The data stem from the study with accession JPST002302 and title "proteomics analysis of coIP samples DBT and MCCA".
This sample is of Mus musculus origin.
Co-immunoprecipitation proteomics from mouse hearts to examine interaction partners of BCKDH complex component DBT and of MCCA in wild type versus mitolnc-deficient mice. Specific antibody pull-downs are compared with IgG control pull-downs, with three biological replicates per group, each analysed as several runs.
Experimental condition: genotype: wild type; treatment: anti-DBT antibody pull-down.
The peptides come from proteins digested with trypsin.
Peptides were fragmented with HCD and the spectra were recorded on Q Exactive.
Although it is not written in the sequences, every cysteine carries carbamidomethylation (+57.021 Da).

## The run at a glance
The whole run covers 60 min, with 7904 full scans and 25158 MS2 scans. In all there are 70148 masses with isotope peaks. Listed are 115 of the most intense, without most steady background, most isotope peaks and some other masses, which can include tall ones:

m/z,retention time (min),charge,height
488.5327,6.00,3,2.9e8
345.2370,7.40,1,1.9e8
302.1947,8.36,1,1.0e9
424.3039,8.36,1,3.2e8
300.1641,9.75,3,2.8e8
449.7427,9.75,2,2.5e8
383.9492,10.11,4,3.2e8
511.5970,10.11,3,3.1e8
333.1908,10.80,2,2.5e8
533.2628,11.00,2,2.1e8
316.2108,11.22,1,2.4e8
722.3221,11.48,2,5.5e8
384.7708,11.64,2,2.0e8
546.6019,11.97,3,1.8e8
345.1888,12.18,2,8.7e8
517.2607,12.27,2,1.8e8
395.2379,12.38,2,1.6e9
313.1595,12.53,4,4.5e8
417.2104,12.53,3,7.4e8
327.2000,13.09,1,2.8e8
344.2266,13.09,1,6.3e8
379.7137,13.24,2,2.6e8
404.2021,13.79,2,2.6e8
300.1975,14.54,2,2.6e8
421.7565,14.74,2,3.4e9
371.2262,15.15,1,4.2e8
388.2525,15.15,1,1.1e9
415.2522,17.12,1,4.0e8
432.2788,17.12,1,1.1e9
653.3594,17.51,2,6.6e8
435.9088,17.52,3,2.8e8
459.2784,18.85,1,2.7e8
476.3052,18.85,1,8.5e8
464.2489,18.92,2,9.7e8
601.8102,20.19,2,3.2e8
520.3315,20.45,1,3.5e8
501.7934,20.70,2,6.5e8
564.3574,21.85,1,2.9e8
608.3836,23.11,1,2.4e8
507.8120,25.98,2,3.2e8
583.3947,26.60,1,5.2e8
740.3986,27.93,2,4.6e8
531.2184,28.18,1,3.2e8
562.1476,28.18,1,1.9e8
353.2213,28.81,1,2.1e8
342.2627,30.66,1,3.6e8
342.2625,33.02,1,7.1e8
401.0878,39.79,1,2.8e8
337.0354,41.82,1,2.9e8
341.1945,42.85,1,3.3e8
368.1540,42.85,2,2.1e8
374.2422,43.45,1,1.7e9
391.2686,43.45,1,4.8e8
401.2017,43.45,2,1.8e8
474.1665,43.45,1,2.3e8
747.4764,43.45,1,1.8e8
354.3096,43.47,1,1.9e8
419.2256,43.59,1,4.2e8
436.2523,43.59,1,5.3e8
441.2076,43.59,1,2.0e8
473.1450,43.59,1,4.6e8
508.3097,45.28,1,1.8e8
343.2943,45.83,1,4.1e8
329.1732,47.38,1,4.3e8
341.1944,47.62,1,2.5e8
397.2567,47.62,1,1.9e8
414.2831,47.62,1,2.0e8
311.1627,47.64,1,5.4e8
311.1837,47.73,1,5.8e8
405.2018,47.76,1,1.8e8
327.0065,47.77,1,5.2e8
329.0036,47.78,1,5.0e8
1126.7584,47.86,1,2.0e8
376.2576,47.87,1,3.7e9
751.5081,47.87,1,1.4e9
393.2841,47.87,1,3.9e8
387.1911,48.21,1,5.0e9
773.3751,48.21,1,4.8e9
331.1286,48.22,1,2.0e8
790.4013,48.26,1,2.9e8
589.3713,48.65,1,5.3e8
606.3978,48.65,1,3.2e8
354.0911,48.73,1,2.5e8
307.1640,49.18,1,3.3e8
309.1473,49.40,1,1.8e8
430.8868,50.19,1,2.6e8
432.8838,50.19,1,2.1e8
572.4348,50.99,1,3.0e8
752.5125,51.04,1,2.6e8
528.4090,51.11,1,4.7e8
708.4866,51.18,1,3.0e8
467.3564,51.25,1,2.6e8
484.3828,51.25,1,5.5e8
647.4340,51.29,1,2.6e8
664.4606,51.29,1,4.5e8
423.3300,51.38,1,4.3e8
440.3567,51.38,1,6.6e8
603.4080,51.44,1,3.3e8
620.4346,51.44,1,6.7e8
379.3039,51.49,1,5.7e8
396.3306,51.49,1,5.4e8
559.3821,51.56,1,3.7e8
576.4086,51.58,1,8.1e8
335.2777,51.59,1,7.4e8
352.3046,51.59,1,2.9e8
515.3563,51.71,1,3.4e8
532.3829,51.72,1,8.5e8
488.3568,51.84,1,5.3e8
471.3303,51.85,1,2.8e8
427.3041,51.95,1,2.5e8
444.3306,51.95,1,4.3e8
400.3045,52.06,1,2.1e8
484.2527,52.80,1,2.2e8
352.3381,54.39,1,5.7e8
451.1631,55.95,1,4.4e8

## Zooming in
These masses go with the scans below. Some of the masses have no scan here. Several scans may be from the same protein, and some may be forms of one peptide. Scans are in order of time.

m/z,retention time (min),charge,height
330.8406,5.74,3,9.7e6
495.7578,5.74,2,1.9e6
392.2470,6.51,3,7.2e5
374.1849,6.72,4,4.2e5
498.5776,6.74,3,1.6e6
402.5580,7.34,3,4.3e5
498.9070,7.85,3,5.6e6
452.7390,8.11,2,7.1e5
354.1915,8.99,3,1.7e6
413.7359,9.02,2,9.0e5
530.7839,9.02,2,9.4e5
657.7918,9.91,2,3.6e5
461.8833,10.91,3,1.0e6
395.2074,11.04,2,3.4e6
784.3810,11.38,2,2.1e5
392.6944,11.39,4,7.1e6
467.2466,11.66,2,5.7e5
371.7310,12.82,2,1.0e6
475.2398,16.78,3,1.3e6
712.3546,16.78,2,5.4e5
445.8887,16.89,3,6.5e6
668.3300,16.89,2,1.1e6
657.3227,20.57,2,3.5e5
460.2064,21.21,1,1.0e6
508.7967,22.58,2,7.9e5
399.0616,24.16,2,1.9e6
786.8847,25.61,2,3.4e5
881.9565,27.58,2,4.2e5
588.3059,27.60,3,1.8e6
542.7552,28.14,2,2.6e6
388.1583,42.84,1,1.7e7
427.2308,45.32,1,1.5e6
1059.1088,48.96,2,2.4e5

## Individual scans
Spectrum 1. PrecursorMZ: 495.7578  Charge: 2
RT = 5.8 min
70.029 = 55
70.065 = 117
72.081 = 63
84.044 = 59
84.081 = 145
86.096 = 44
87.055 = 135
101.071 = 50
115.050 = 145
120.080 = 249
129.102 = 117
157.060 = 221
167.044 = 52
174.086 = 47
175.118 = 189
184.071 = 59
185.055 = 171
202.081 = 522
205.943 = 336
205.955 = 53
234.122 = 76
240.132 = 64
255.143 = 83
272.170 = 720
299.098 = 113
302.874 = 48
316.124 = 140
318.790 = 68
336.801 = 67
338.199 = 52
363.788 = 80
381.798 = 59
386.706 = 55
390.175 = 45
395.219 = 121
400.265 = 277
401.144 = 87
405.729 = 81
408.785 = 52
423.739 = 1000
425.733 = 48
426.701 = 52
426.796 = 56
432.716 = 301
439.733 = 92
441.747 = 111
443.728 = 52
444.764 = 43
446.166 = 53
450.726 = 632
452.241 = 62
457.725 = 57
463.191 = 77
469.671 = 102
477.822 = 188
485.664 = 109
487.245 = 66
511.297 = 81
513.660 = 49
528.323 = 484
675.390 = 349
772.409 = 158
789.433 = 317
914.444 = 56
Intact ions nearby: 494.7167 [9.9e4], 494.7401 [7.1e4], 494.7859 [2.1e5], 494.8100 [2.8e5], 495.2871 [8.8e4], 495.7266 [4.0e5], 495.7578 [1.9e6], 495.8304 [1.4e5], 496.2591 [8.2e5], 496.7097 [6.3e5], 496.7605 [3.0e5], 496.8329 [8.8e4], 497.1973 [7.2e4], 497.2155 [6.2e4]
Best hit: SNNFQKPR (confidence 99%)
Source protein: Myosin-6 (Myh6, Q02566) (or a close relative)
Fragment matches:
- y1, 175.12
- y2, 272.17
- y3, 400.27
- y4, 528.32
- y5, 675.39
- y5²⁺, 338.20
- y6, 789.43
- y6²⁺, 395.22
- y7²⁺, 452.24
- b2, 202.08
- b3, 316.12
- b4, 463.19
- y2-NH3, 255.14
- y4-NH3, 511.30
- y6-NH3, 772.41
- y6-NH3²⁺, 386.71
- y7-NH3²⁺, 443.73
- b2-H2O, 184.07
- b2-NH3, 185.06
- b3-NH3, 299.10
- b4-NH3, 446.17
- a2, 174.09
- precursor-NH3²⁺, 487.25
- internal NFQ, 390.18
- immonium P, 70.07
- immonium Q-NH3, 84.04
- immonium K-NH3, 84.08
- immonium N, 87.06
- immonium Q, 101.07
- immonium F, 120.08

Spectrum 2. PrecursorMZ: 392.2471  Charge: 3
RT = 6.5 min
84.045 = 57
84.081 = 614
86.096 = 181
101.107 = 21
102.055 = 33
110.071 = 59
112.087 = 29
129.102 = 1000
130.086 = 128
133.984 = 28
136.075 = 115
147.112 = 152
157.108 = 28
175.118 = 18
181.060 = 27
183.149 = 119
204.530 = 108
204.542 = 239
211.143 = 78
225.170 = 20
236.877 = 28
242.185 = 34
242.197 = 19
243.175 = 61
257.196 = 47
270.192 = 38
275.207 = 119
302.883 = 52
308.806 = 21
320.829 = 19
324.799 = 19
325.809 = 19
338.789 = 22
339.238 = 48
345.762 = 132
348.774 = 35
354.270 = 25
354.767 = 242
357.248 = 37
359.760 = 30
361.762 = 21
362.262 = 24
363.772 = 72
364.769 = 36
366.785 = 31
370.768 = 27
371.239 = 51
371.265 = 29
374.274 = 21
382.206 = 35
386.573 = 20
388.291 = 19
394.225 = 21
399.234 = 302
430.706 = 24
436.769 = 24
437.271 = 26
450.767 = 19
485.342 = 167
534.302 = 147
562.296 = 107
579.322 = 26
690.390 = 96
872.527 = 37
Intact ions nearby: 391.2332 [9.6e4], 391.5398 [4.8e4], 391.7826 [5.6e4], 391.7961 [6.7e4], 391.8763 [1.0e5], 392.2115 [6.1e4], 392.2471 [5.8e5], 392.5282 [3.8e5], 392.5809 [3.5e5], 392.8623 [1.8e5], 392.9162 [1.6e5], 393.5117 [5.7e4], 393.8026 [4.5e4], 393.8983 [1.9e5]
Best hit: RLEYKPIKK (confidence 99%)
Source protein: Pyruvate carboxylase, mitochondrial (Pc, Q05920)
Fragment matches:
- y1, 147.11
- y2, 275.21
- y3, 388.29
- y4, 485.34
- y4²⁺, 243.18
- b2, 270.19
- b3, 399.23
- b4, 562.30
- b5, 690.39
- b6²⁺, 394.23
- b7²⁺, 450.77
- y1-H2O, 129.10
- y1-NH3, 130.09
- y2-H2O, 257.20
- y3-NH3, 371.27
- b3-NH3, 382.21
- a2, 242.20
- a3, 371.24
- a4, 534.30
- precursor-NH3³⁺, 386.57
- internal KPI, 339.24
- immonium E-H2O, 84.05
- immonium K-NH3, 84.08
- immonium L/I, 86.10
- immonium K, 101.11
- immonium E, 102.06
- immonium R-NH3, 112.09
- immonium Y, 136.08

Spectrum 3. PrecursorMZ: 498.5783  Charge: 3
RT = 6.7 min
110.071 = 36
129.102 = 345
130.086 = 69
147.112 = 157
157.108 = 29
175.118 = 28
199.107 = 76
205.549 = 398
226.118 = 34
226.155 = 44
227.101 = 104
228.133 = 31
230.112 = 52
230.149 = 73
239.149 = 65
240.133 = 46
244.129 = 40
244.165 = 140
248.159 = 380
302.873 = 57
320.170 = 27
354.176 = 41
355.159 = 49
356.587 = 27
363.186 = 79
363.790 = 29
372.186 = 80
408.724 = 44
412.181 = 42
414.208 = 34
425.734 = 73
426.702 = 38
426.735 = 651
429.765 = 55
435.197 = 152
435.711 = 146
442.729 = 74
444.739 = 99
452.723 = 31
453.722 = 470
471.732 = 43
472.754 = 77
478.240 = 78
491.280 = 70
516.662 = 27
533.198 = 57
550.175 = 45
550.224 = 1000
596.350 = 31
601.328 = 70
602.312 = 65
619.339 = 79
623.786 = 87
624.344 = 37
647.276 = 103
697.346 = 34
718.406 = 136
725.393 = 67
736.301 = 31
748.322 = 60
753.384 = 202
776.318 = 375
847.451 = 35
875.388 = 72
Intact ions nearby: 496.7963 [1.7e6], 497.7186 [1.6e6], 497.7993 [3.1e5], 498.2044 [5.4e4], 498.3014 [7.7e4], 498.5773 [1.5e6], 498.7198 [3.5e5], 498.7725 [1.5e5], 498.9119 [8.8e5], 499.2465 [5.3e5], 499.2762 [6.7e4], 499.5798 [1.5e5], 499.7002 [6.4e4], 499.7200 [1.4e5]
Best hit: RYDDPEVQKDTK (confidence 99%)
Source protein: Stress-70 protein, mitochondrial (Hspa9, P38647)
Fragment matches:
- y1, 147.11
- y2, 248.16
- y3, 363.19
- y4, 491.28
- y5, 619.34
- y6, 718.41
- y7, 847.45
- y8²⁺, 472.75
- b2, 320.17
- b3, 435.20
- b4, 550.22
- b5, 647.28
- b6, 776.32
- b7, 875.39
- b10²⁺, 623.79
- y1-H2O, 129.10
- y1-NH3, 130.09
- y2-H2O, 230.15
- y5-H2O, 601.33
- y5-NH3, 602.31
- b4-NH3, 533.20
- a6, 748.32
- internal PE-CO, 199.11
- internal PE, 227.10
- internal VQ, 228.13
- internal KD, 244.13
- internal QKD, 372.19
- internal PEVQKD, 697.35

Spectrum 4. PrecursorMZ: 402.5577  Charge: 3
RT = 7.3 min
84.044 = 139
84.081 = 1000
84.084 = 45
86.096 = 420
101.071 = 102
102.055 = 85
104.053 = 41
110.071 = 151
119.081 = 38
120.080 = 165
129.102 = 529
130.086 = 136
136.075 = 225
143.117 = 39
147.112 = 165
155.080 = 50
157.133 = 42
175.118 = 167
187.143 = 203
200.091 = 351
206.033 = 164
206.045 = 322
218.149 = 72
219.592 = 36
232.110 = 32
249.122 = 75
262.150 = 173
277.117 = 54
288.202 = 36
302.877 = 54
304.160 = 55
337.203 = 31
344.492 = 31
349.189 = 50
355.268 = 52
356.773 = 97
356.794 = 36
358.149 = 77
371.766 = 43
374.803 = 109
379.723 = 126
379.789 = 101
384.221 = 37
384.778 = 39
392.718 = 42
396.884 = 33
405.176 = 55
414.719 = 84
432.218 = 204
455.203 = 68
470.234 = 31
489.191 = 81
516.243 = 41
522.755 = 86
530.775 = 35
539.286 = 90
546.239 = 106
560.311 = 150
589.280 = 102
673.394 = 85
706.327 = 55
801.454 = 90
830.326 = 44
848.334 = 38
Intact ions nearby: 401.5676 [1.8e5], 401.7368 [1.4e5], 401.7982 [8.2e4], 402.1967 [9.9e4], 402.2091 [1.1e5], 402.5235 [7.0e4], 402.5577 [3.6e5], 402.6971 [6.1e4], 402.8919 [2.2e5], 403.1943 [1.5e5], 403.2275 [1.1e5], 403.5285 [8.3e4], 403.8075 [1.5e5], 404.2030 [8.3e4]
Best hit: KFEQLKQER (confidence 99%)
Source protein: Polyadenylate-binding protein (Pabpc4, Q6PHQ9)
Fragment matches:
- y1, 175.12
- y2, 304.16
- y3, 432.22
- y4, 560.31
- y5, 673.39
- y5²⁺, 337.20
- y6, 801.45
- y8²⁺, 539.29
- y6-NH3²⁺, 392.72
- y8-NH3²⁺, 530.78
- b4-NH3, 516.24
- precursor-NH3³⁺, 396.88
- internal FEQ, 405.18
- immonium E-H2O, 84.04
- immonium K-NH3, 84.08
- immonium L/I, 86.10
- immonium Q, 101.07
- immonium E, 102.06
- immonium F, 120.08

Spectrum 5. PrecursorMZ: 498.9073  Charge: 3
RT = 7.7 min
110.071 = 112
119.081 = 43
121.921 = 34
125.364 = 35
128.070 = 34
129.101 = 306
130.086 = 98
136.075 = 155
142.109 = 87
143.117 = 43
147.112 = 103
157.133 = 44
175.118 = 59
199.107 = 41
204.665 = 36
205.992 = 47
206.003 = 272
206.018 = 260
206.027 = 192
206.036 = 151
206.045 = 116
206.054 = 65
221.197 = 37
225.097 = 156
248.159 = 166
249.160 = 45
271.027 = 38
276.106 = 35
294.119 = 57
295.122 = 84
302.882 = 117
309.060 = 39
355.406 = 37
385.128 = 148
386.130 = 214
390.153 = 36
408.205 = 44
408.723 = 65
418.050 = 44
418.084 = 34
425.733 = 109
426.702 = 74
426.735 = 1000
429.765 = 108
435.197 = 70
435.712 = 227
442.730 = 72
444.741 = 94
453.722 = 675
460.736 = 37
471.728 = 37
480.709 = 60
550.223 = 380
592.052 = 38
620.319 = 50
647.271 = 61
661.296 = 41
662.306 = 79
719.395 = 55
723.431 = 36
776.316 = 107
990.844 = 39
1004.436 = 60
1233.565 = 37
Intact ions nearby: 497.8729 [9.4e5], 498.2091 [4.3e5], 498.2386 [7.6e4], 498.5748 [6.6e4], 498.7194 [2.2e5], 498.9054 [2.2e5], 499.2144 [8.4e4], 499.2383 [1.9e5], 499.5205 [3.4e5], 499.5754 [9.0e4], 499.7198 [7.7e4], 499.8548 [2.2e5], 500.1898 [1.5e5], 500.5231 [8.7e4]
Compared with scan 3, the neutral mass is about 0.99 Da heavier. Recurring here: scan 3's b3, b4, b5, b6, y1 and y2. Moved by the same mass: that scan's y5 to 620.32, y6 to 719.40.
Best hit: RYDDPEVQ[Deamidated]KDTK (confidence 98%)
Source protein: Stress-70 protein, mitochondrial (Hspa9, P38647)
Fragment matches:
- y1, 147.11
- y2, 248.16
- y5, 620.32
- y6, 719.40
- b3, 435.20
- b4, 550.22
- b5, 647.27
- b6, 776.32
- b8, 1004.44
- y1-H2O, 129.10
- y1-NH3, 130.09
- y11-NH3²⁺, 661.30
- immonium Y, 136.08

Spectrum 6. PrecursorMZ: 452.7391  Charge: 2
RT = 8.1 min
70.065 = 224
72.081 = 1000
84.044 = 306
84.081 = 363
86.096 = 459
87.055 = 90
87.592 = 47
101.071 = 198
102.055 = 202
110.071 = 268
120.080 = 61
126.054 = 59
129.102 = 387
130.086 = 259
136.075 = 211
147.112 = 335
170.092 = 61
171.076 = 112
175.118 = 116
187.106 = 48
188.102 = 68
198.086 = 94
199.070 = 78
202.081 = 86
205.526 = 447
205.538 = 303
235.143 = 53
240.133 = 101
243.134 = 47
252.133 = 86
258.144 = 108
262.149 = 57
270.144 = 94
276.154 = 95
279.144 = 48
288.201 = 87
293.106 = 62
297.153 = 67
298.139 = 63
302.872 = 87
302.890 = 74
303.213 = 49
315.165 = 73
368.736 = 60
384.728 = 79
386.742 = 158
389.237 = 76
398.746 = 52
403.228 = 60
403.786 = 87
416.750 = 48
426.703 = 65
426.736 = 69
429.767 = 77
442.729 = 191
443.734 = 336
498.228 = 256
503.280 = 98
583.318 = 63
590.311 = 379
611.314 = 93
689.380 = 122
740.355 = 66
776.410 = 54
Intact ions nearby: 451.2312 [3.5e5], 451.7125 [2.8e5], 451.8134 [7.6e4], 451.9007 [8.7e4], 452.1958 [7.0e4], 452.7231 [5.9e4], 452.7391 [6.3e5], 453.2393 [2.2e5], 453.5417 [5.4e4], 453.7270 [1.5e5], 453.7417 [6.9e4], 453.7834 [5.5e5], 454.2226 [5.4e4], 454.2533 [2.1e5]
Best hit: QSVSNLEK (confidence 99%)
Source protein: Myosin-9 (Myh9, Q8VDD5)
Fragment matches:
- y1, 147.11
- y2, 276.15
- y3, 389.24
- y4, 503.28
- y5, 590.31
- y6, 689.38
- y7, 776.41
- b3, 315.17
- y1-H2O, 129.10
- y1-NH3, 130.09
- y2-H2O, 258.14
- b2-H2O, 198.09
- b2-NH3, 199.07
- b3-H2O, 297.15
- b3-NH3, 298.14
- b5-H2O, 498.23
- b6-H2O, 611.31
- b7-H2O, 740.36
- a1, 101.07
- a2, 188.10
- precursor-H2O²⁺, 443.73
- internal SV, 187.11
- internal SN, 202.08
- internal LE, 243.13
- immonium V, 72.08
- immonium E-H2O, 84.04
- immonium K-NH3, 84.08
- immonium L/I, 86.10
- immonium N, 87.06
- immonium E, 102.06

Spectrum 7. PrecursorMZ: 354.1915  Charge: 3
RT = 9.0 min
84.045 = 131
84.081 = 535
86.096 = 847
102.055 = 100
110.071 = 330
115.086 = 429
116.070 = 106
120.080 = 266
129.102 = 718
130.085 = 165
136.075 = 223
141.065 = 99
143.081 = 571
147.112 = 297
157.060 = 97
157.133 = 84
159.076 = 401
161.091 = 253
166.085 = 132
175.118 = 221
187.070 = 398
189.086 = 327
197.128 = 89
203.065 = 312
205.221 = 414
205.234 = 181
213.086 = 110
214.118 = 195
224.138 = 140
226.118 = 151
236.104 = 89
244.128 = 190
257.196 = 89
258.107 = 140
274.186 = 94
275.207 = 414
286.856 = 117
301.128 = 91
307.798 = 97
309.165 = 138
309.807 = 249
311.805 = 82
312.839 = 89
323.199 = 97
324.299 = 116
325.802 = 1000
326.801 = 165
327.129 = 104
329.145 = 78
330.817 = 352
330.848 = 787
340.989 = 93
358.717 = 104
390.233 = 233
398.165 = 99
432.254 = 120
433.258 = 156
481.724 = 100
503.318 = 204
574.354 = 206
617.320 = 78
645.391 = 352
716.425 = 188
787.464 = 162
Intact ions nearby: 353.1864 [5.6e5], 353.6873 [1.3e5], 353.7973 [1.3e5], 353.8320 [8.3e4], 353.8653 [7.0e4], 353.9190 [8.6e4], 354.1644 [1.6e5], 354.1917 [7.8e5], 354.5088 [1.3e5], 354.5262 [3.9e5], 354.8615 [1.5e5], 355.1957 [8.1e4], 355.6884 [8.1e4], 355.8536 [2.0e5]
Best hit: SN[Deamidated]AAAAALDKK (confidence 98%)
Source protein: Myosin-6 (Myh6, Q02566) (or a close relative)
Fragment matches:
- y1, 147.11
- y2, 275.21
- y3, 390.23
- y4, 503.32
- y5, 574.35
- y6, 645.39
- y6²⁺, 323.20
- y7, 716.43
- y7²⁺, 358.72
- y8, 787.46
- b2, 203.07
- y1-H2O, 129.10
- y1-NH3, 130.09
- y2-H2O, 257.20
- b4-H2O, 327.13
- b5-H2O, 398.17
- internal AAA, 214.12
- internal N[Deamidated]AA, 258.11
- internal N[Deamidated]AAA, 329.15
- immonium K-NH3, 84.08
- immonium L/I, 86.10

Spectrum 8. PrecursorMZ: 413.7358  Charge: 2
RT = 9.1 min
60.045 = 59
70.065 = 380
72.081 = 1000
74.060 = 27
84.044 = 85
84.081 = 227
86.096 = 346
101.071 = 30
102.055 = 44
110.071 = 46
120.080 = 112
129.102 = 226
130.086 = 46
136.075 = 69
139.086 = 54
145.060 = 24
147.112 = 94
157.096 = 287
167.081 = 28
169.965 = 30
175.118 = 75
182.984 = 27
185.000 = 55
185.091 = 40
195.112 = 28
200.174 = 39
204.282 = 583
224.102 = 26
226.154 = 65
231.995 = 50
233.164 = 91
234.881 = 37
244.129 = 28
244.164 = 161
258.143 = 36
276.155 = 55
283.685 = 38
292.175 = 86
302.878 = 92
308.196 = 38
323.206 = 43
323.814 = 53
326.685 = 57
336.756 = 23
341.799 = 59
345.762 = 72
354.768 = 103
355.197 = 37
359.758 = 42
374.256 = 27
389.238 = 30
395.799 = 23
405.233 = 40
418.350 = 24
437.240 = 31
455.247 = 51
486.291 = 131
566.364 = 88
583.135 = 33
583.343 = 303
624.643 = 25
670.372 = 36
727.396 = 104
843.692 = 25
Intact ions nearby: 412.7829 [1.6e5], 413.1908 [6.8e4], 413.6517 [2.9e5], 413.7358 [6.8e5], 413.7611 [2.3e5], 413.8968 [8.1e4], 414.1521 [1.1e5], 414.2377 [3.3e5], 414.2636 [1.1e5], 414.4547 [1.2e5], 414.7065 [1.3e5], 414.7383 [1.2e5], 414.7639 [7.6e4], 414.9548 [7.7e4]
Best hit: VGSPPLEK (confidence 99%)
Source protein: Trifunctional enzyme subunit beta, mitochondrial (Hadhb, Q99JY0)
Fragment matches:
- y1, 147.11
- y2, 276.16
- y3, 389.24
- y4, 486.29
- y5, 583.34
- y5²⁺, 292.18
- y6, 670.37
- y7, 727.40
- b2, 157.10
- b3, 244.13
- y1-NH3, 130.09
- y2-H2O, 258.14
- y6-H2O²⁺, 326.69
- y7-H2O²⁺, 355.20
- b2-H2O, 139.09
- a2, 129.10
- internal GS, 145.06
- internal SP-H2O, 167.08
- internal SP, 185.09
- internal PP, 195.11
- internal PPL, 308.20
- internal PPLE, 437.24
- immonium S, 60.05
- immonium P, 70.07
- immonium V, 72.08
- immonium E-H2O, 84.04
- immonium K-NH3, 84.08
- immonium L/I, 86.10
- immonium E, 102.06

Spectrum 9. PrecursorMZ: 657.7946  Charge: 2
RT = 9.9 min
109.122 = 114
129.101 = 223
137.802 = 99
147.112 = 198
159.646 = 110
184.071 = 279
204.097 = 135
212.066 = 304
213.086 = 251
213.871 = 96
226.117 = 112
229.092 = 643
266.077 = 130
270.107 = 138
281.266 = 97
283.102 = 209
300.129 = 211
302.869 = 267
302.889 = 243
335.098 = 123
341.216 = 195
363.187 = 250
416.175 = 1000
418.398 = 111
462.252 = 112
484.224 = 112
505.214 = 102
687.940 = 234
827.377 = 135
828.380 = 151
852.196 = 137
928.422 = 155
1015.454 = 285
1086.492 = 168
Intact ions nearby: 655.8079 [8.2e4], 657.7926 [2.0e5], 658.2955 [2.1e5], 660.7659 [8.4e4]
Best hit: NNASTSYDVTDK (confidence 99%)
Source protein: Large ribosomal subunit protein uL3-like (Rpl3l, E9PWZ3)
Fragment matches:
- y1, 147.11
- y3, 363.19
- y4, 462.25
- y7, 827.38
- y8, 928.42
- y9, 1015.45
- y10, 1086.49
- b2, 229.09
- b3, 300.13
- y1-H2O, 129.10
- b2-NH3, 212.07
- b3-NH3, 283.10

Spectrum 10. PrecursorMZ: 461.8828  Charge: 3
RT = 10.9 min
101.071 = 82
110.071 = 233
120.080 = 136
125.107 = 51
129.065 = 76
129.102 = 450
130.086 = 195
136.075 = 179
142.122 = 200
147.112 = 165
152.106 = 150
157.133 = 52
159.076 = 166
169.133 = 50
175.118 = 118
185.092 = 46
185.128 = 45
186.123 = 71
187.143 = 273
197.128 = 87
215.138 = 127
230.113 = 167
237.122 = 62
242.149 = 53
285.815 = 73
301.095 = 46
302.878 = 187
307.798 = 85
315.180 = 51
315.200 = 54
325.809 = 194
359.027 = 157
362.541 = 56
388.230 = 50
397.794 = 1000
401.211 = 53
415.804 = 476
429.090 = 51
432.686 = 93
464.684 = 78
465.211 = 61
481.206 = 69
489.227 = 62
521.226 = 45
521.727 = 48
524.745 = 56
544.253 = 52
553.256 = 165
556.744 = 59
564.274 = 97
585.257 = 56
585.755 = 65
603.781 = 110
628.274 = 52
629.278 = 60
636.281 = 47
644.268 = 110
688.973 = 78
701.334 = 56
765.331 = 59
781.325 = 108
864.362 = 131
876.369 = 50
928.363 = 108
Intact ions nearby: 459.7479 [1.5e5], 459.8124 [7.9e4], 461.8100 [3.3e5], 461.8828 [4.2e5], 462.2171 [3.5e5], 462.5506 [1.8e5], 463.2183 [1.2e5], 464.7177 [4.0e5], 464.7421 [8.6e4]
Best hit: LTGAIM[Oxidation]HYGNM[Dioxidation]K (confidence 85%)
Source protein: Myosin-6 (Myh6, Q02566)
Fragment matches:
- y1, 147.11
- y4, 481.21
- y5, 644.27
- y6, 781.33
- y7, 928.36
- y7²⁺, 464.68
- y8²⁺, 521.23
- y9²⁺, 556.74
- y10²⁺, 585.26
- b2, 215.14
- y1-H2O, 129.10
- y1-NH3, 130.09
- y7-CH4SO, 864.36
- y7-CH4SO²⁺, 432.69
- y8-CH4SO²⁺, 489.23
- y9-CH4SO²⁺, 524.75
- y10-CH4SO²⁺, 553.26
- b2-H2O, 197.13
- a2, 187.14
- internal TGA, 230.11
- internal GAI, 242.15
- immonium H, 110.07
- immonium Y, 136.08
- y8²⁺ iso1, 521.73
- y10²⁺ iso1, 585.76

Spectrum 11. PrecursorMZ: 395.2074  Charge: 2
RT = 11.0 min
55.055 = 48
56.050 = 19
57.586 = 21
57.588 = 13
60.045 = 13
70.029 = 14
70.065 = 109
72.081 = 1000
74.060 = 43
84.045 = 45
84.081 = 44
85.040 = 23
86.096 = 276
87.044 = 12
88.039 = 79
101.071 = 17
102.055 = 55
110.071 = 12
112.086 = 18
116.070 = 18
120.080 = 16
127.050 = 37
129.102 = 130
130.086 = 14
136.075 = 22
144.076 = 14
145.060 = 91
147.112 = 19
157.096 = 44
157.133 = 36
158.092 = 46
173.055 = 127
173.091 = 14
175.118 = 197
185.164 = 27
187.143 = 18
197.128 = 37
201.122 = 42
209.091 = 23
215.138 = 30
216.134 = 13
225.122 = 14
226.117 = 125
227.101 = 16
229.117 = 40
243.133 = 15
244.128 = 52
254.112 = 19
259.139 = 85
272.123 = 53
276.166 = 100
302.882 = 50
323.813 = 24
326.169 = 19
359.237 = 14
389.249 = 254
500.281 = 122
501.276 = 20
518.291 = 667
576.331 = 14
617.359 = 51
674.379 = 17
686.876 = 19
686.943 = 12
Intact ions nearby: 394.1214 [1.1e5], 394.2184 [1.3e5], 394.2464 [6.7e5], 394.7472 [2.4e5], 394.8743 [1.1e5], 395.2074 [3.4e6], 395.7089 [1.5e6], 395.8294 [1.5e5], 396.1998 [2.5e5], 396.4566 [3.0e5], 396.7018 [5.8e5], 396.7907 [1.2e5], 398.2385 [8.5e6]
Best hit: DGVELTR (confidence 99%)
Source protein: Myosin-binding protein C, cardiac-type (Mybpc3, O70468)
Fragment matches:
- y1, 175.12
- y2, 276.17
- y3, 389.25
- y4, 518.29
- y5, 617.36
- y6, 674.38
- b2, 173.06
- b3, 272.12
- y1-NH3, 158.09
- y2-NH3, 259.14
- y4-H2O, 500.28
- b3-H2O, 254.11
- a1, 88.04
- a2, 145.06
- a3, 244.13
- internal GV-CO, 129.10
- internal GV, 157.10
- internal LT-CO, 187.14
- internal LT-H2O, 197.13
- internal VE-CO, 201.12
- internal LT, 215.14
- internal EL-H2O, 225.12
- internal VE, 229.12
- internal EL, 243.13
- immonium V, 72.08
- immonium T, 74.06
- immonium E-H2O, 84.05
- immonium L/I, 86.10
- immonium E, 102.06
- immonium R-NH3, 112.09

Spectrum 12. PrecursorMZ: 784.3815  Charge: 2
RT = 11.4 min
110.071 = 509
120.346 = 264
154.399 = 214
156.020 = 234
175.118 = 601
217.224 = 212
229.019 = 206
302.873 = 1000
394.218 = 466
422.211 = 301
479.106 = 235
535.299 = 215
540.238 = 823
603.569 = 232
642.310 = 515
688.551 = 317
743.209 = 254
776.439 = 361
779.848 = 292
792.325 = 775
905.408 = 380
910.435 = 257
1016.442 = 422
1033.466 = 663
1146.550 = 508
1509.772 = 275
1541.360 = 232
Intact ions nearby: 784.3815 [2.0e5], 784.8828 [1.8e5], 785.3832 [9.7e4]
Best hit: VGQHLQLHDSYDR (confidence 99%)
Source protein: Myosin-binding protein C, cardiac-type (Mybpc3, O70468)
Fragment matches:
- y1, 175.12
- y4, 540.24
- y6, 792.33
- y7, 905.41
- y8, 1033.47
- y9, 1146.55
- y10²⁺, 642.31
- b4, 422.21
- b5, 535.30
- b7, 776.44
- y8-NH3, 1016.44
- a4, 394.22
- immonium H, 110.07

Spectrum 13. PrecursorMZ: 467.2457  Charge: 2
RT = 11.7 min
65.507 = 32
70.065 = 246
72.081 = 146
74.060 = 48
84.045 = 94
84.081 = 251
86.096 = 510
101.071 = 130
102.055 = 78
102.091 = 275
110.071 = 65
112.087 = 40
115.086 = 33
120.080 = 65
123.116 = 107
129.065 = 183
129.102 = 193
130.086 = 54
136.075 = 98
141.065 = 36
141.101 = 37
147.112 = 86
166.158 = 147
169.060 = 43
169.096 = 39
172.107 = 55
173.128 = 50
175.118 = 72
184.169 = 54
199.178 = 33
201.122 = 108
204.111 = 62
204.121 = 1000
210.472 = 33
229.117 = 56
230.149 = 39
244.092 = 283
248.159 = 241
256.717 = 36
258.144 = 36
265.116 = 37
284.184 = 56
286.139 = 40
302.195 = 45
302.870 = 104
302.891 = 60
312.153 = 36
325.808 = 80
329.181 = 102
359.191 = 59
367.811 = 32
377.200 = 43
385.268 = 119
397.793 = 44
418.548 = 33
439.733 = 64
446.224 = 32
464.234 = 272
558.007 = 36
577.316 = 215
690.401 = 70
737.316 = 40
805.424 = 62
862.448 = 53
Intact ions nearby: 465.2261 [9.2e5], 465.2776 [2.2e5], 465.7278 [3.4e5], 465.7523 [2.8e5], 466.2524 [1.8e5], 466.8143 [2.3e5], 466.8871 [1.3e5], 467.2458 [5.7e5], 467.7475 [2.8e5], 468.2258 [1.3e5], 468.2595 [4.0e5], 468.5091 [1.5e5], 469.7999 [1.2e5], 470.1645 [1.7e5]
Best hit: AGDLISETK (confidence 99%)
Source protein: Nebulin-related-anchoring protein (Nrap, Q80XB4)
Fragment matches:
- y1, 147.11
- y2, 248.16
- y3, 377.20
- y4, 464.23
- y5, 577.32
- y6, 690.40
- y7, 805.42
- y8, 862.45
- b2, 129.07
- b3, 244.09
- y1-H2O, 129.10
- y1-NH3, 130.09
- y2-H2O, 230.15
- y3-H2O, 359.19
- y4-H2O, 446.22
- a2, 101.07
- internal GDL, 286.14
- immonium T, 74.06
- immonium E-H2O, 84.05
- immonium K-NH3, 84.08
- immonium L/I, 86.10
- immonium E, 102.06

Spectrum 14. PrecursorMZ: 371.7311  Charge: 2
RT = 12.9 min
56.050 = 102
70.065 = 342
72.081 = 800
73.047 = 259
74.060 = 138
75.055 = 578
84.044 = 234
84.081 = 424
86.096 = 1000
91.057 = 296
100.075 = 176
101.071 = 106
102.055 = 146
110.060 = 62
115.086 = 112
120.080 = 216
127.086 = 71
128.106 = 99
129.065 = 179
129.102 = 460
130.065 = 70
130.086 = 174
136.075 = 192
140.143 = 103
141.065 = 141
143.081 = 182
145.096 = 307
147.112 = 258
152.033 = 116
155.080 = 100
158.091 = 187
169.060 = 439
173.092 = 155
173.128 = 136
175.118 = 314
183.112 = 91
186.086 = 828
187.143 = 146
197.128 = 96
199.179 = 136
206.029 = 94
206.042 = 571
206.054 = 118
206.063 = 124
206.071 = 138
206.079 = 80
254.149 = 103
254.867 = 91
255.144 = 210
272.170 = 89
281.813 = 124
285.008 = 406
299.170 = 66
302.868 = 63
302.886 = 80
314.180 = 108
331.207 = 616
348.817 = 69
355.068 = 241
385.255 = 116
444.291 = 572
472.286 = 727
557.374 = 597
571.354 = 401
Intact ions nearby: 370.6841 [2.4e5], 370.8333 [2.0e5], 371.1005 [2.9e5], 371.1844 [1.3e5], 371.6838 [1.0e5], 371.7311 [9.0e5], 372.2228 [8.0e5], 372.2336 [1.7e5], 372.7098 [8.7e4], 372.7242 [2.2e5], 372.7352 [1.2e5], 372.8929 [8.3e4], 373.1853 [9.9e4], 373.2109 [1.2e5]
Best hit: GQLIGVR (confidence 90%)
Source protein: Nebulin-related-anchoring protein (Nrap, Q80XB4)
Fragment matches:
- y1, 175.12
- y3, 331.21
- y4, 444.29
- y5, 557.37
- b2, 186.09
- b3, 299.17
- y3-NH3, 314.18
- b2-NH3, 169.06
- a2, 158.09
- immonium V, 72.08
- immonium Q-NH3, 84.04
- immonium L/I, 86.10
- immonium Q, 101.07

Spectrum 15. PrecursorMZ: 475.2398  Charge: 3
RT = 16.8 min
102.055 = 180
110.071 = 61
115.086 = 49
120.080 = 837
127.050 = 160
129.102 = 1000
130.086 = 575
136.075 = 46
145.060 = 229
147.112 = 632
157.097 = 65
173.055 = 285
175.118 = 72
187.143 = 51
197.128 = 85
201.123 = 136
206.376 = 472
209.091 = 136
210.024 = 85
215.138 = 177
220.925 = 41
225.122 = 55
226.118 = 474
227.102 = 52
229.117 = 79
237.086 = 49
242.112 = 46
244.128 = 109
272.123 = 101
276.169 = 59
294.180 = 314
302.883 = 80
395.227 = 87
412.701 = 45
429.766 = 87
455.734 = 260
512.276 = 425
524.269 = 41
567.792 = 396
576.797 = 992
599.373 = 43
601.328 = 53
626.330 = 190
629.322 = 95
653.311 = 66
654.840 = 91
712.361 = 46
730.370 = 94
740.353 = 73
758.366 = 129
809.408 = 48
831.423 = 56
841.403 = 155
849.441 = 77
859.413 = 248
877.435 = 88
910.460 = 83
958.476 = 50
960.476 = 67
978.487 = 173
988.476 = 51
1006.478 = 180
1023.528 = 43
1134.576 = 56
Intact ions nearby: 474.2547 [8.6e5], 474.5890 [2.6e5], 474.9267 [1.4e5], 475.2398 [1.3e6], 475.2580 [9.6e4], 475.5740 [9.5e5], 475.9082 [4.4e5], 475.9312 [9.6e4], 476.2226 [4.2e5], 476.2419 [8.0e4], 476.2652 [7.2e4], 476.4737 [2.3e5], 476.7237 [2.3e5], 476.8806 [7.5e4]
Against scan 11, the neutral mass is about 634.30 Da heavier. Shared peaks include scan 11's b2 and b3. Moved by the same mass: scan 11's y1 to 809.41 (y6 here), y2 to 910.46 (y7 here).
Best hit: DGVELTREETFK (confidence 99%)
Source protein: Myosin-binding protein C, cardiac-type (Mybpc3, O70468)
Fragment matches:
- y1, 147.11
- y2, 294.18
- y3, 395.23
- y4, 524.27
- y5, 653.31
- y6, 809.41
- y7, 910.46
- y7²⁺, 455.73
- y8²⁺, 512.28
- y9²⁺, 576.80
- y10²⁺, 626.33
- y11²⁺, 654.84
- b2, 173.06
- b3, 272.12
- y1-H2O, 129.10
- y1-NH3, 130.09
- y2-H2O, 276.17
- y9-H2O, 1134.58
- y9-H2O²⁺, 567.79
- a2, 145.06
- a3, 244.13
- internal GV, 157.10
- internal LT-CO, 187.14
- internal LT-H2O, 197.13
- internal VE-CO, 201.12
- internal LT, 215.14
- internal VE, 229.12
- immonium E, 102.06
- immonium F, 120.08

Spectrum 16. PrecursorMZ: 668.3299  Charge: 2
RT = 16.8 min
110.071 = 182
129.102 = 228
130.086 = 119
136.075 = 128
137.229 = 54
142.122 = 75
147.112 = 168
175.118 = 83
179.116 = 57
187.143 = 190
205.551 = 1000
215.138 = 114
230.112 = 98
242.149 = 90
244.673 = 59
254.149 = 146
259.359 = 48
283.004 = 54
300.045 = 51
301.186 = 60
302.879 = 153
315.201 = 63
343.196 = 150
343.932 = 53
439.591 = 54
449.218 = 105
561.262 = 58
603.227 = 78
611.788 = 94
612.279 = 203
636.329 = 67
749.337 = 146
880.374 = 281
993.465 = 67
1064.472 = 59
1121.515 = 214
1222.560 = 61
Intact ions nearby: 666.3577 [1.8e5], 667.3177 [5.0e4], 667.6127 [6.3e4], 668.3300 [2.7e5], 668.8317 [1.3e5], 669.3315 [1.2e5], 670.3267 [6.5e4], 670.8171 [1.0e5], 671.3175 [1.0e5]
Compared with scan 10, the neutral mass is about 47.98 Da lighter. Shared peaks include scan 10's b2 and y1. Shifted by that mass, divided by the ion's charge: that scan's y7 to 880.37, y10²⁺ to 561.26.
Best hit: LTGAIMHYGNMK (confidence 85%) or LTGAIMHFGNM[Oxidation]K (confidence 5%)
Source protein: Myosin-6 (Myh6, Q02566)
Fragment matches for the leading candidate:
- y1, 147.11
- y4, 449.22
- y5, 612.28
- y6, 749.34
- y7, 880.37
- y8, 993.47
- y10, 1121.52
- y10²⁺, 561.26
- y11, 1222.56
- y11²⁺, 611.79
- b2, 215.14
- b4, 343.20
- y1-H2O, 129.10
- y1-NH3, 130.09
- b3-H2O, 254.15
- a2, 187.14
- a4, 315.20
- internal TGA, 230.11
- internal GAI, 242.15
- immonium H, 110.07
- immonium Y, 136.08

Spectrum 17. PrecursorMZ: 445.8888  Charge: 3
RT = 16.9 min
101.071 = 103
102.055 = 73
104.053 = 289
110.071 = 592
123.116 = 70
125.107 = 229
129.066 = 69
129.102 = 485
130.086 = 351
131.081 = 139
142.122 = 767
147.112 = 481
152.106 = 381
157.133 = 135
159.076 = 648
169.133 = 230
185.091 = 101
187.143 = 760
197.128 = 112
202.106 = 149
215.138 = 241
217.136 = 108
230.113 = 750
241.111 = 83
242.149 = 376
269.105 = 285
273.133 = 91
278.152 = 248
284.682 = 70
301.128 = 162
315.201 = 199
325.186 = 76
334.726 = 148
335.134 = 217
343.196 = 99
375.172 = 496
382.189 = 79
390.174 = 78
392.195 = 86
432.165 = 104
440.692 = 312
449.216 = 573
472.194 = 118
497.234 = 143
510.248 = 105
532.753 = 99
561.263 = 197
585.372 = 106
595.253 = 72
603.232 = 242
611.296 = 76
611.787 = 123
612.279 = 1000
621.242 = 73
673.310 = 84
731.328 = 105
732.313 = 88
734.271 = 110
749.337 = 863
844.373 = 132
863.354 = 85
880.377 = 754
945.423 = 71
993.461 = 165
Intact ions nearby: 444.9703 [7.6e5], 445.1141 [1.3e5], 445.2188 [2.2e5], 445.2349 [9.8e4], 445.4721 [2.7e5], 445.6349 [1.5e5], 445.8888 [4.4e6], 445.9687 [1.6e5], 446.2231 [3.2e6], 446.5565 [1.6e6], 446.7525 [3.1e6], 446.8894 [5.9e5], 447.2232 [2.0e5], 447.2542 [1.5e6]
Same neutral mass as scan 16, at another charge and at about the same time. Shared peaks include scan 16's y1, y4, y5, y6, y7, y8, y10²⁺ and y11²⁺.
Best hit: LTGAIMHYGNMK (confidence 99%)
Source protein: Myosin-6 (Myh6, Q02566)
Fragment matches:
- y1, 147.11
- y2, 278.15
- y3, 392.20
- y4, 449.22
- y5, 612.28
- y6, 749.34
- y6²⁺, 375.17
- y7, 880.38
- y7²⁺, 440.69
- y8, 993.46
- y8²⁺, 497.23
- y9²⁺, 532.75
- y10²⁺, 561.26
- y11²⁺, 611.79
- b2, 215.14
- b4, 343.20
- y1-H2O, 129.10
- y1-NH3, 130.09
- y5-NH3, 595.25
- y6-NH3, 732.31
- y7-NH3, 863.35
- b2-H2O, 197.13
- b4-H2O, 325.19
- a2, 187.14
- a4, 315.20
- internal GA-CO, 101.07
- internal GA, 129.07
- internal TG-CO, 131.08
- internal TG, 159.08
- internal TGA, 230.11
- internal MH-CO, 241.11
- internal GAI, 242.15
- internal MH, 269.11
- internal HY-CO, 273.13
- internal HY, 301.13
- internal YGN, 335.13
- internal IMH, 382.19
- internal MHY, 432.17
- internal HYGN, 472.19
- immonium M, 104.05
- immonium H, 110.07

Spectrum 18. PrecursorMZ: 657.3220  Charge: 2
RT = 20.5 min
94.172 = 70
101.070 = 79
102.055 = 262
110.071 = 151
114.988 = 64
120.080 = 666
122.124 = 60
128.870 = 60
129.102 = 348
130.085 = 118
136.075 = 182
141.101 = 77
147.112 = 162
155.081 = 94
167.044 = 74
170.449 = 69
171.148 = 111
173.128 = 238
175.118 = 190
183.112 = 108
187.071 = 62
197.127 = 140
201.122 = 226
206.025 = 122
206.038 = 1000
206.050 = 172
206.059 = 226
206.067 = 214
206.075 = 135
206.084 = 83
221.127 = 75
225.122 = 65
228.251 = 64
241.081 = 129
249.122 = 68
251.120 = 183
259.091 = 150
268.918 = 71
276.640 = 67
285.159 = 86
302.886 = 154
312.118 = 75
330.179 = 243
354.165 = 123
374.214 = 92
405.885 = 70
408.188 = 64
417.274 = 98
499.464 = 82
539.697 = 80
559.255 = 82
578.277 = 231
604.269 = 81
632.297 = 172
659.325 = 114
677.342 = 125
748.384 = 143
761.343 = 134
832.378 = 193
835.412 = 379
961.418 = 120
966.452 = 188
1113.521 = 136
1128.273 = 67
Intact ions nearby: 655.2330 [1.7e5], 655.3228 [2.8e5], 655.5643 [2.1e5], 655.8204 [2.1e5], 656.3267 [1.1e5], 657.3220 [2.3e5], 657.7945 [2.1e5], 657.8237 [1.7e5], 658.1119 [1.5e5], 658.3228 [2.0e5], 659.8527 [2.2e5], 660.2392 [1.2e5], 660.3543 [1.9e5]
Best hit: VTFMSAVSSQEK (confidence 99%)
Source protein: Leucyl-cystinyl aminopeptidase (Lnpep, Q8C129)
Fragment matches:
- y1, 147.11
- y5, 578.28
- y6, 677.34
- y7, 748.38
- y8, 835.41
- y9, 966.45
- y10, 1113.52
- b2, 201.12
- y1-H2O, 129.10
- y1-NH3, 130.09
- b2-H2O, 183.11
- b3-H2O, 330.18
- a2, 173.13
- immonium Q, 101.07
- immonium E, 102.06
- immonium F, 120.08

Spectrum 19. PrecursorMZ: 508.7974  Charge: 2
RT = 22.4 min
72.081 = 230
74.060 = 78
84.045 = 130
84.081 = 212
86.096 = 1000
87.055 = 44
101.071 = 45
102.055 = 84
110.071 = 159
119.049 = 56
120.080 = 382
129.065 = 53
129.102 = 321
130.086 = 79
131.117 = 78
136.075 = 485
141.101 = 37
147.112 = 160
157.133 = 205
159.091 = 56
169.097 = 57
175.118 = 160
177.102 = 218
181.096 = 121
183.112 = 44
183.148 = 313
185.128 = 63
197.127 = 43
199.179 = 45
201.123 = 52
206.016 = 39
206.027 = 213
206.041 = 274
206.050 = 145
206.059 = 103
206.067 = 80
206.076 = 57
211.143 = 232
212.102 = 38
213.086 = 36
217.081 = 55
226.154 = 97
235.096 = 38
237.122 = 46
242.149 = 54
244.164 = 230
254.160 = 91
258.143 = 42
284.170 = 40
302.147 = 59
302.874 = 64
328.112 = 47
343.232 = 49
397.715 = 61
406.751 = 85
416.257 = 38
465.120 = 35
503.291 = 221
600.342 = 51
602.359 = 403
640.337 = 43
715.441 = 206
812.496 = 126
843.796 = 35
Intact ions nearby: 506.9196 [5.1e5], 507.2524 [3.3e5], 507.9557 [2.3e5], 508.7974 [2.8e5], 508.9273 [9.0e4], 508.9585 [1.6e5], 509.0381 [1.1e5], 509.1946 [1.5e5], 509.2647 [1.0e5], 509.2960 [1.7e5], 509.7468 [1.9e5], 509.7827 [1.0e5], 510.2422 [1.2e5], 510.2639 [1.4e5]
Best hit: GFPLVTVQR (confidence 80%)
Source protein: Leucyl-cystinyl aminopeptidase (Lnpep, Q8C129), if the peptide is right
Fragment matches:
- y1, 175.12
- y4, 503.29
- y5, 602.36
- y6, 715.44
- y7, 812.50
- y7²⁺, 406.75
- b3, 302.15
- a2, 177.10
- immonium V, 72.08
- immonium T, 74.06
- immonium Q-NH3, 84.05
- immonium L/I, 86.10
- immonium Q, 101.07
- immonium F, 120.08

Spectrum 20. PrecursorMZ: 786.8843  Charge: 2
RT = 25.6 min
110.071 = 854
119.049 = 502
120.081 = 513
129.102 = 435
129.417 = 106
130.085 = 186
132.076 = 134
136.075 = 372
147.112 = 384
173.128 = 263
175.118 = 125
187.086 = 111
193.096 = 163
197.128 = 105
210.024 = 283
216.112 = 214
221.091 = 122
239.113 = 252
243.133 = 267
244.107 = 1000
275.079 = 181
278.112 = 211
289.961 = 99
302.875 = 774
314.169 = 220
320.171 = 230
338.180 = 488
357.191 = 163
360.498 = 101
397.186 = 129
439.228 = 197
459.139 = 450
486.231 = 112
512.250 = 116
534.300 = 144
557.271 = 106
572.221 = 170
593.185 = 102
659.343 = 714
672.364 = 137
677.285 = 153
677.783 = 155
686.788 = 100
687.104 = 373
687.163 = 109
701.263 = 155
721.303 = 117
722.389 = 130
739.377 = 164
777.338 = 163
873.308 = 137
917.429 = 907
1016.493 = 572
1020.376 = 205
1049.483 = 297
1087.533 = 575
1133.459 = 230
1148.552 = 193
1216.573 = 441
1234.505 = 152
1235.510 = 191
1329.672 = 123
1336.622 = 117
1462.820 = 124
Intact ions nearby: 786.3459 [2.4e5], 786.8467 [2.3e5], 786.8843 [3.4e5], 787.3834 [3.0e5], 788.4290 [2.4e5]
Best hit: GWLEAVEEPTQTGR (confidence 99%)
Source protein: Cullin-associated NEDD8-dissociated protein 2 (Cand2, Q6ZQ73)
Fragment matches:
- y1, 175.12
- y6, 659.34
- y8, 917.43
- y9, 1016.49
- y10, 1087.53
- y11, 1216.57
- y12, 1329.67
- b2, 244.11
- b3, 357.19
- b4, 486.23
- b5, 557.27
- a2, 216.11
- internal LEA, 314.17

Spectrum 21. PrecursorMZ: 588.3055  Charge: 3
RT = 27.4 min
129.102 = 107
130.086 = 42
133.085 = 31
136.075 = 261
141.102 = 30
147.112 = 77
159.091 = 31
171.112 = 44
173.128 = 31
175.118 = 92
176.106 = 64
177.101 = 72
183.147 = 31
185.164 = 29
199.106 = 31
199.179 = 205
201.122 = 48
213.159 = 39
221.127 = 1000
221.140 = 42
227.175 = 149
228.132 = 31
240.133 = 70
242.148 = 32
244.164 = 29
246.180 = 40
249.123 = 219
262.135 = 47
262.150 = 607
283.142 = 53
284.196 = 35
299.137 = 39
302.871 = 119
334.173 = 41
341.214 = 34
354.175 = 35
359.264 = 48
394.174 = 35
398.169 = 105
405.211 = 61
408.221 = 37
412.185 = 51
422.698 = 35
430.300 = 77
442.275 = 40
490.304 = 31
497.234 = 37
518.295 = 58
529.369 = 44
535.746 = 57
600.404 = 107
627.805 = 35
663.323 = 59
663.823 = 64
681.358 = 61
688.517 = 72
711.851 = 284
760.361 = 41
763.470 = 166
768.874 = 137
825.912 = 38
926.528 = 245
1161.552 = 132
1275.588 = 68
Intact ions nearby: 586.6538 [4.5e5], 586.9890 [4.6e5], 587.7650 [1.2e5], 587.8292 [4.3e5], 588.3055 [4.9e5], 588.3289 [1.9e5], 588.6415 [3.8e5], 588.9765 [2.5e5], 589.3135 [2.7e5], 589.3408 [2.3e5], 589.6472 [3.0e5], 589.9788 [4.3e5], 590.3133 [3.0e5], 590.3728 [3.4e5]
Best hit: ILNPAAIPEGQFIDSR with a sodium ion in place of a proton (+21.982 Da); the site is not settled (confidence 90%)
Source protein: Myosin-6 (Myh6, Q02566) (or a close relative)
Fragment matches:
- y1, 175.12
- y2, 262.15
- y7²⁺, 422.70
- y9²⁺, 535.75
- y11²⁺, 627.81
- y12²⁺, 663.32
- y13²⁺, 711.85
- y14²⁺, 768.87
- b2, 227.18
- b3, 341.21
- y14-NH3²⁺, 760.36
- a2, 199.18
- internal PAA, 240.13
- internal NPAA, 354.18
- internal FID[Cation:Na], 398.17
- y12²⁺ iso1, 663.82

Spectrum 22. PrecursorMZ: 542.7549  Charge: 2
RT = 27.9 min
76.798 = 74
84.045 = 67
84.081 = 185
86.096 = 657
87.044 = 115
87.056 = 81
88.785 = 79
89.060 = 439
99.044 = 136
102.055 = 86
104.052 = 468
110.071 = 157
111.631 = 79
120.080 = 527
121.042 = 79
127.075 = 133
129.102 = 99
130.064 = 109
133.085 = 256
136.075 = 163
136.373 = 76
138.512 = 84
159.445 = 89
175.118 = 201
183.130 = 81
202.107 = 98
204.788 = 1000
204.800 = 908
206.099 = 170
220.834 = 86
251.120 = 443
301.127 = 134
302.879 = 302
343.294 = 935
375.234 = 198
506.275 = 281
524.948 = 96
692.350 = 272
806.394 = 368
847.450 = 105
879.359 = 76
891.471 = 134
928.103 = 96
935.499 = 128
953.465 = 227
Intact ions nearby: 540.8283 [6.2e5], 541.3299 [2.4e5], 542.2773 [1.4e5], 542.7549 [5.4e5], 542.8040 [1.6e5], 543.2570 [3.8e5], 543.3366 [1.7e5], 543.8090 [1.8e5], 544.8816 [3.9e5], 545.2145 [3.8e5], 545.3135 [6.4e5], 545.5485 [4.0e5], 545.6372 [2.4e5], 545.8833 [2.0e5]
Best hit: MFNWMVTR (confidence 99%)
Source protein: Myosin-6 (Myh6, Q02566) (or a close relative)
Fragment matches:
- y1, 175.12
- y3, 375.23
- y4, 506.28
- y5, 692.35
- y6, 806.39
- y7, 953.47
- a2, 251.12
- immonium N, 87.06
- immonium M, 104.05
- immonium F, 120.08

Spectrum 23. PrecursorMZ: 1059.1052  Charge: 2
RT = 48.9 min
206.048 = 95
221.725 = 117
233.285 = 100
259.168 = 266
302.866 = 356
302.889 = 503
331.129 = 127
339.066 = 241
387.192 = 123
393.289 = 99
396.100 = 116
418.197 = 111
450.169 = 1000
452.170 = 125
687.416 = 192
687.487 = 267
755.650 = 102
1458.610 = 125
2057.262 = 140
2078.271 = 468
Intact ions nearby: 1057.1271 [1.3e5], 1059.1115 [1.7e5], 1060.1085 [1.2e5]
Best hit: no peptide assigned

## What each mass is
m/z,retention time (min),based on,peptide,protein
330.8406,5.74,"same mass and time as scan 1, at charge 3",SNNFQKPR,Myh6 (or a close relative)
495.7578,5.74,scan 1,SNNFQKPR,Myh6 (or a close relative)
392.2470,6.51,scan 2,RLEYKPIKK,Pc
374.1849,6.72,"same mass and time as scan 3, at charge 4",RYDDPEVQKDTK,Hspa9
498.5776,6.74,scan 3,RYDDPEVQKDTK,Hspa9
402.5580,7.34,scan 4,KFEQLKQER,Pabpc4
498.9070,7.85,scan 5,RYDDPEVQ[Deamidated]KDTK,Hspa9
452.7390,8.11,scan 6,QSVSNLEK,Myh9
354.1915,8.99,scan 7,SN[Deamidated]AAAAALDKK,Myh6 (or a close relative)
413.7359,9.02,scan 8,VGSPPLEK,Hadhb
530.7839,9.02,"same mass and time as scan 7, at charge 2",SN[Deamidated]AAAAALDKK,Myh6 (or a close relative)
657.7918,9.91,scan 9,NNASTSYDVTDK,Rpl3l
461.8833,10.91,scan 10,LTGAIM[Oxidation]HYGNM[Dioxidation]K,Myh6
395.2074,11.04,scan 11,DGVELTR,Mybpc3
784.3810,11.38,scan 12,VGQHLQLHDSYDR,Mybpc3
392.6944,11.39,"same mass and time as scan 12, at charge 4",VGQHLQLHDSYDR,Mybpc3
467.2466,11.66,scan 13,AGDLISETK,Nrap
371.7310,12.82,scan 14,GQLIGVR,Nrap
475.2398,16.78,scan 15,DGVELTREETFK,Mybpc3
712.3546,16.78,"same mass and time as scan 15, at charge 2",DGVELTREETFK,Mybpc3
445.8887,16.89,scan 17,LTGAIMHYGNMK,Myh6
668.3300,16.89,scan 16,LTGAIMHYGNMK (modification uncertain),Myh6
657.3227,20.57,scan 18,VTFMSAVSSQEK,Lnpep
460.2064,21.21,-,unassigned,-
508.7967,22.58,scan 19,GFPLVTVQR (uncertain),"Lnpep, if the peptide is right"
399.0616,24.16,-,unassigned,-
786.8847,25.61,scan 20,GWLEAVEEPTQTGR,Cand2
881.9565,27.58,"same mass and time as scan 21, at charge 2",ILNPAAIPEGQFIDSR with a sodium ion in place of a proton (+21.982 Da) (unlocalised),Myh6 (or a close relative)
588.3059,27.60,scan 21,"ILNPAAIPEGQFIDSR plus a sodium ion in place of a proton (+21.982 Da), site not determined",Myh6 (or a close relative)
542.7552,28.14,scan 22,MFNWMVTR,Myh6 (or a close relative)
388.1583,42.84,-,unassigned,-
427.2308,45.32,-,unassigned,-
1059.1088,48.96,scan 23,unassigned,-

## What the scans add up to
- Scans 1, 7, 10, 16, 17, 21 and 22: 5 peptides of Myosin-6 (Myh6, Q02566). These scans cover residues 353-364, 436-443, 561-568, 726-741 and 1437-1447 of its 1938 residues. 4 of the peptides could also come from a close relative.
- Scans 11, 12 and 15: 3 peptides of Myosin-binding protein C, cardiac-type (Mybpc3, O70468). These scans cover residues 201-213 and 485-496 of its 1270 residues.
- Scans 13 and 14: 2 peptides of Nebulin-related-anchoring protein (Nrap, Q80XB4). These scans cover residues 1314-1320 and 1435-1443 of its 1728 residues.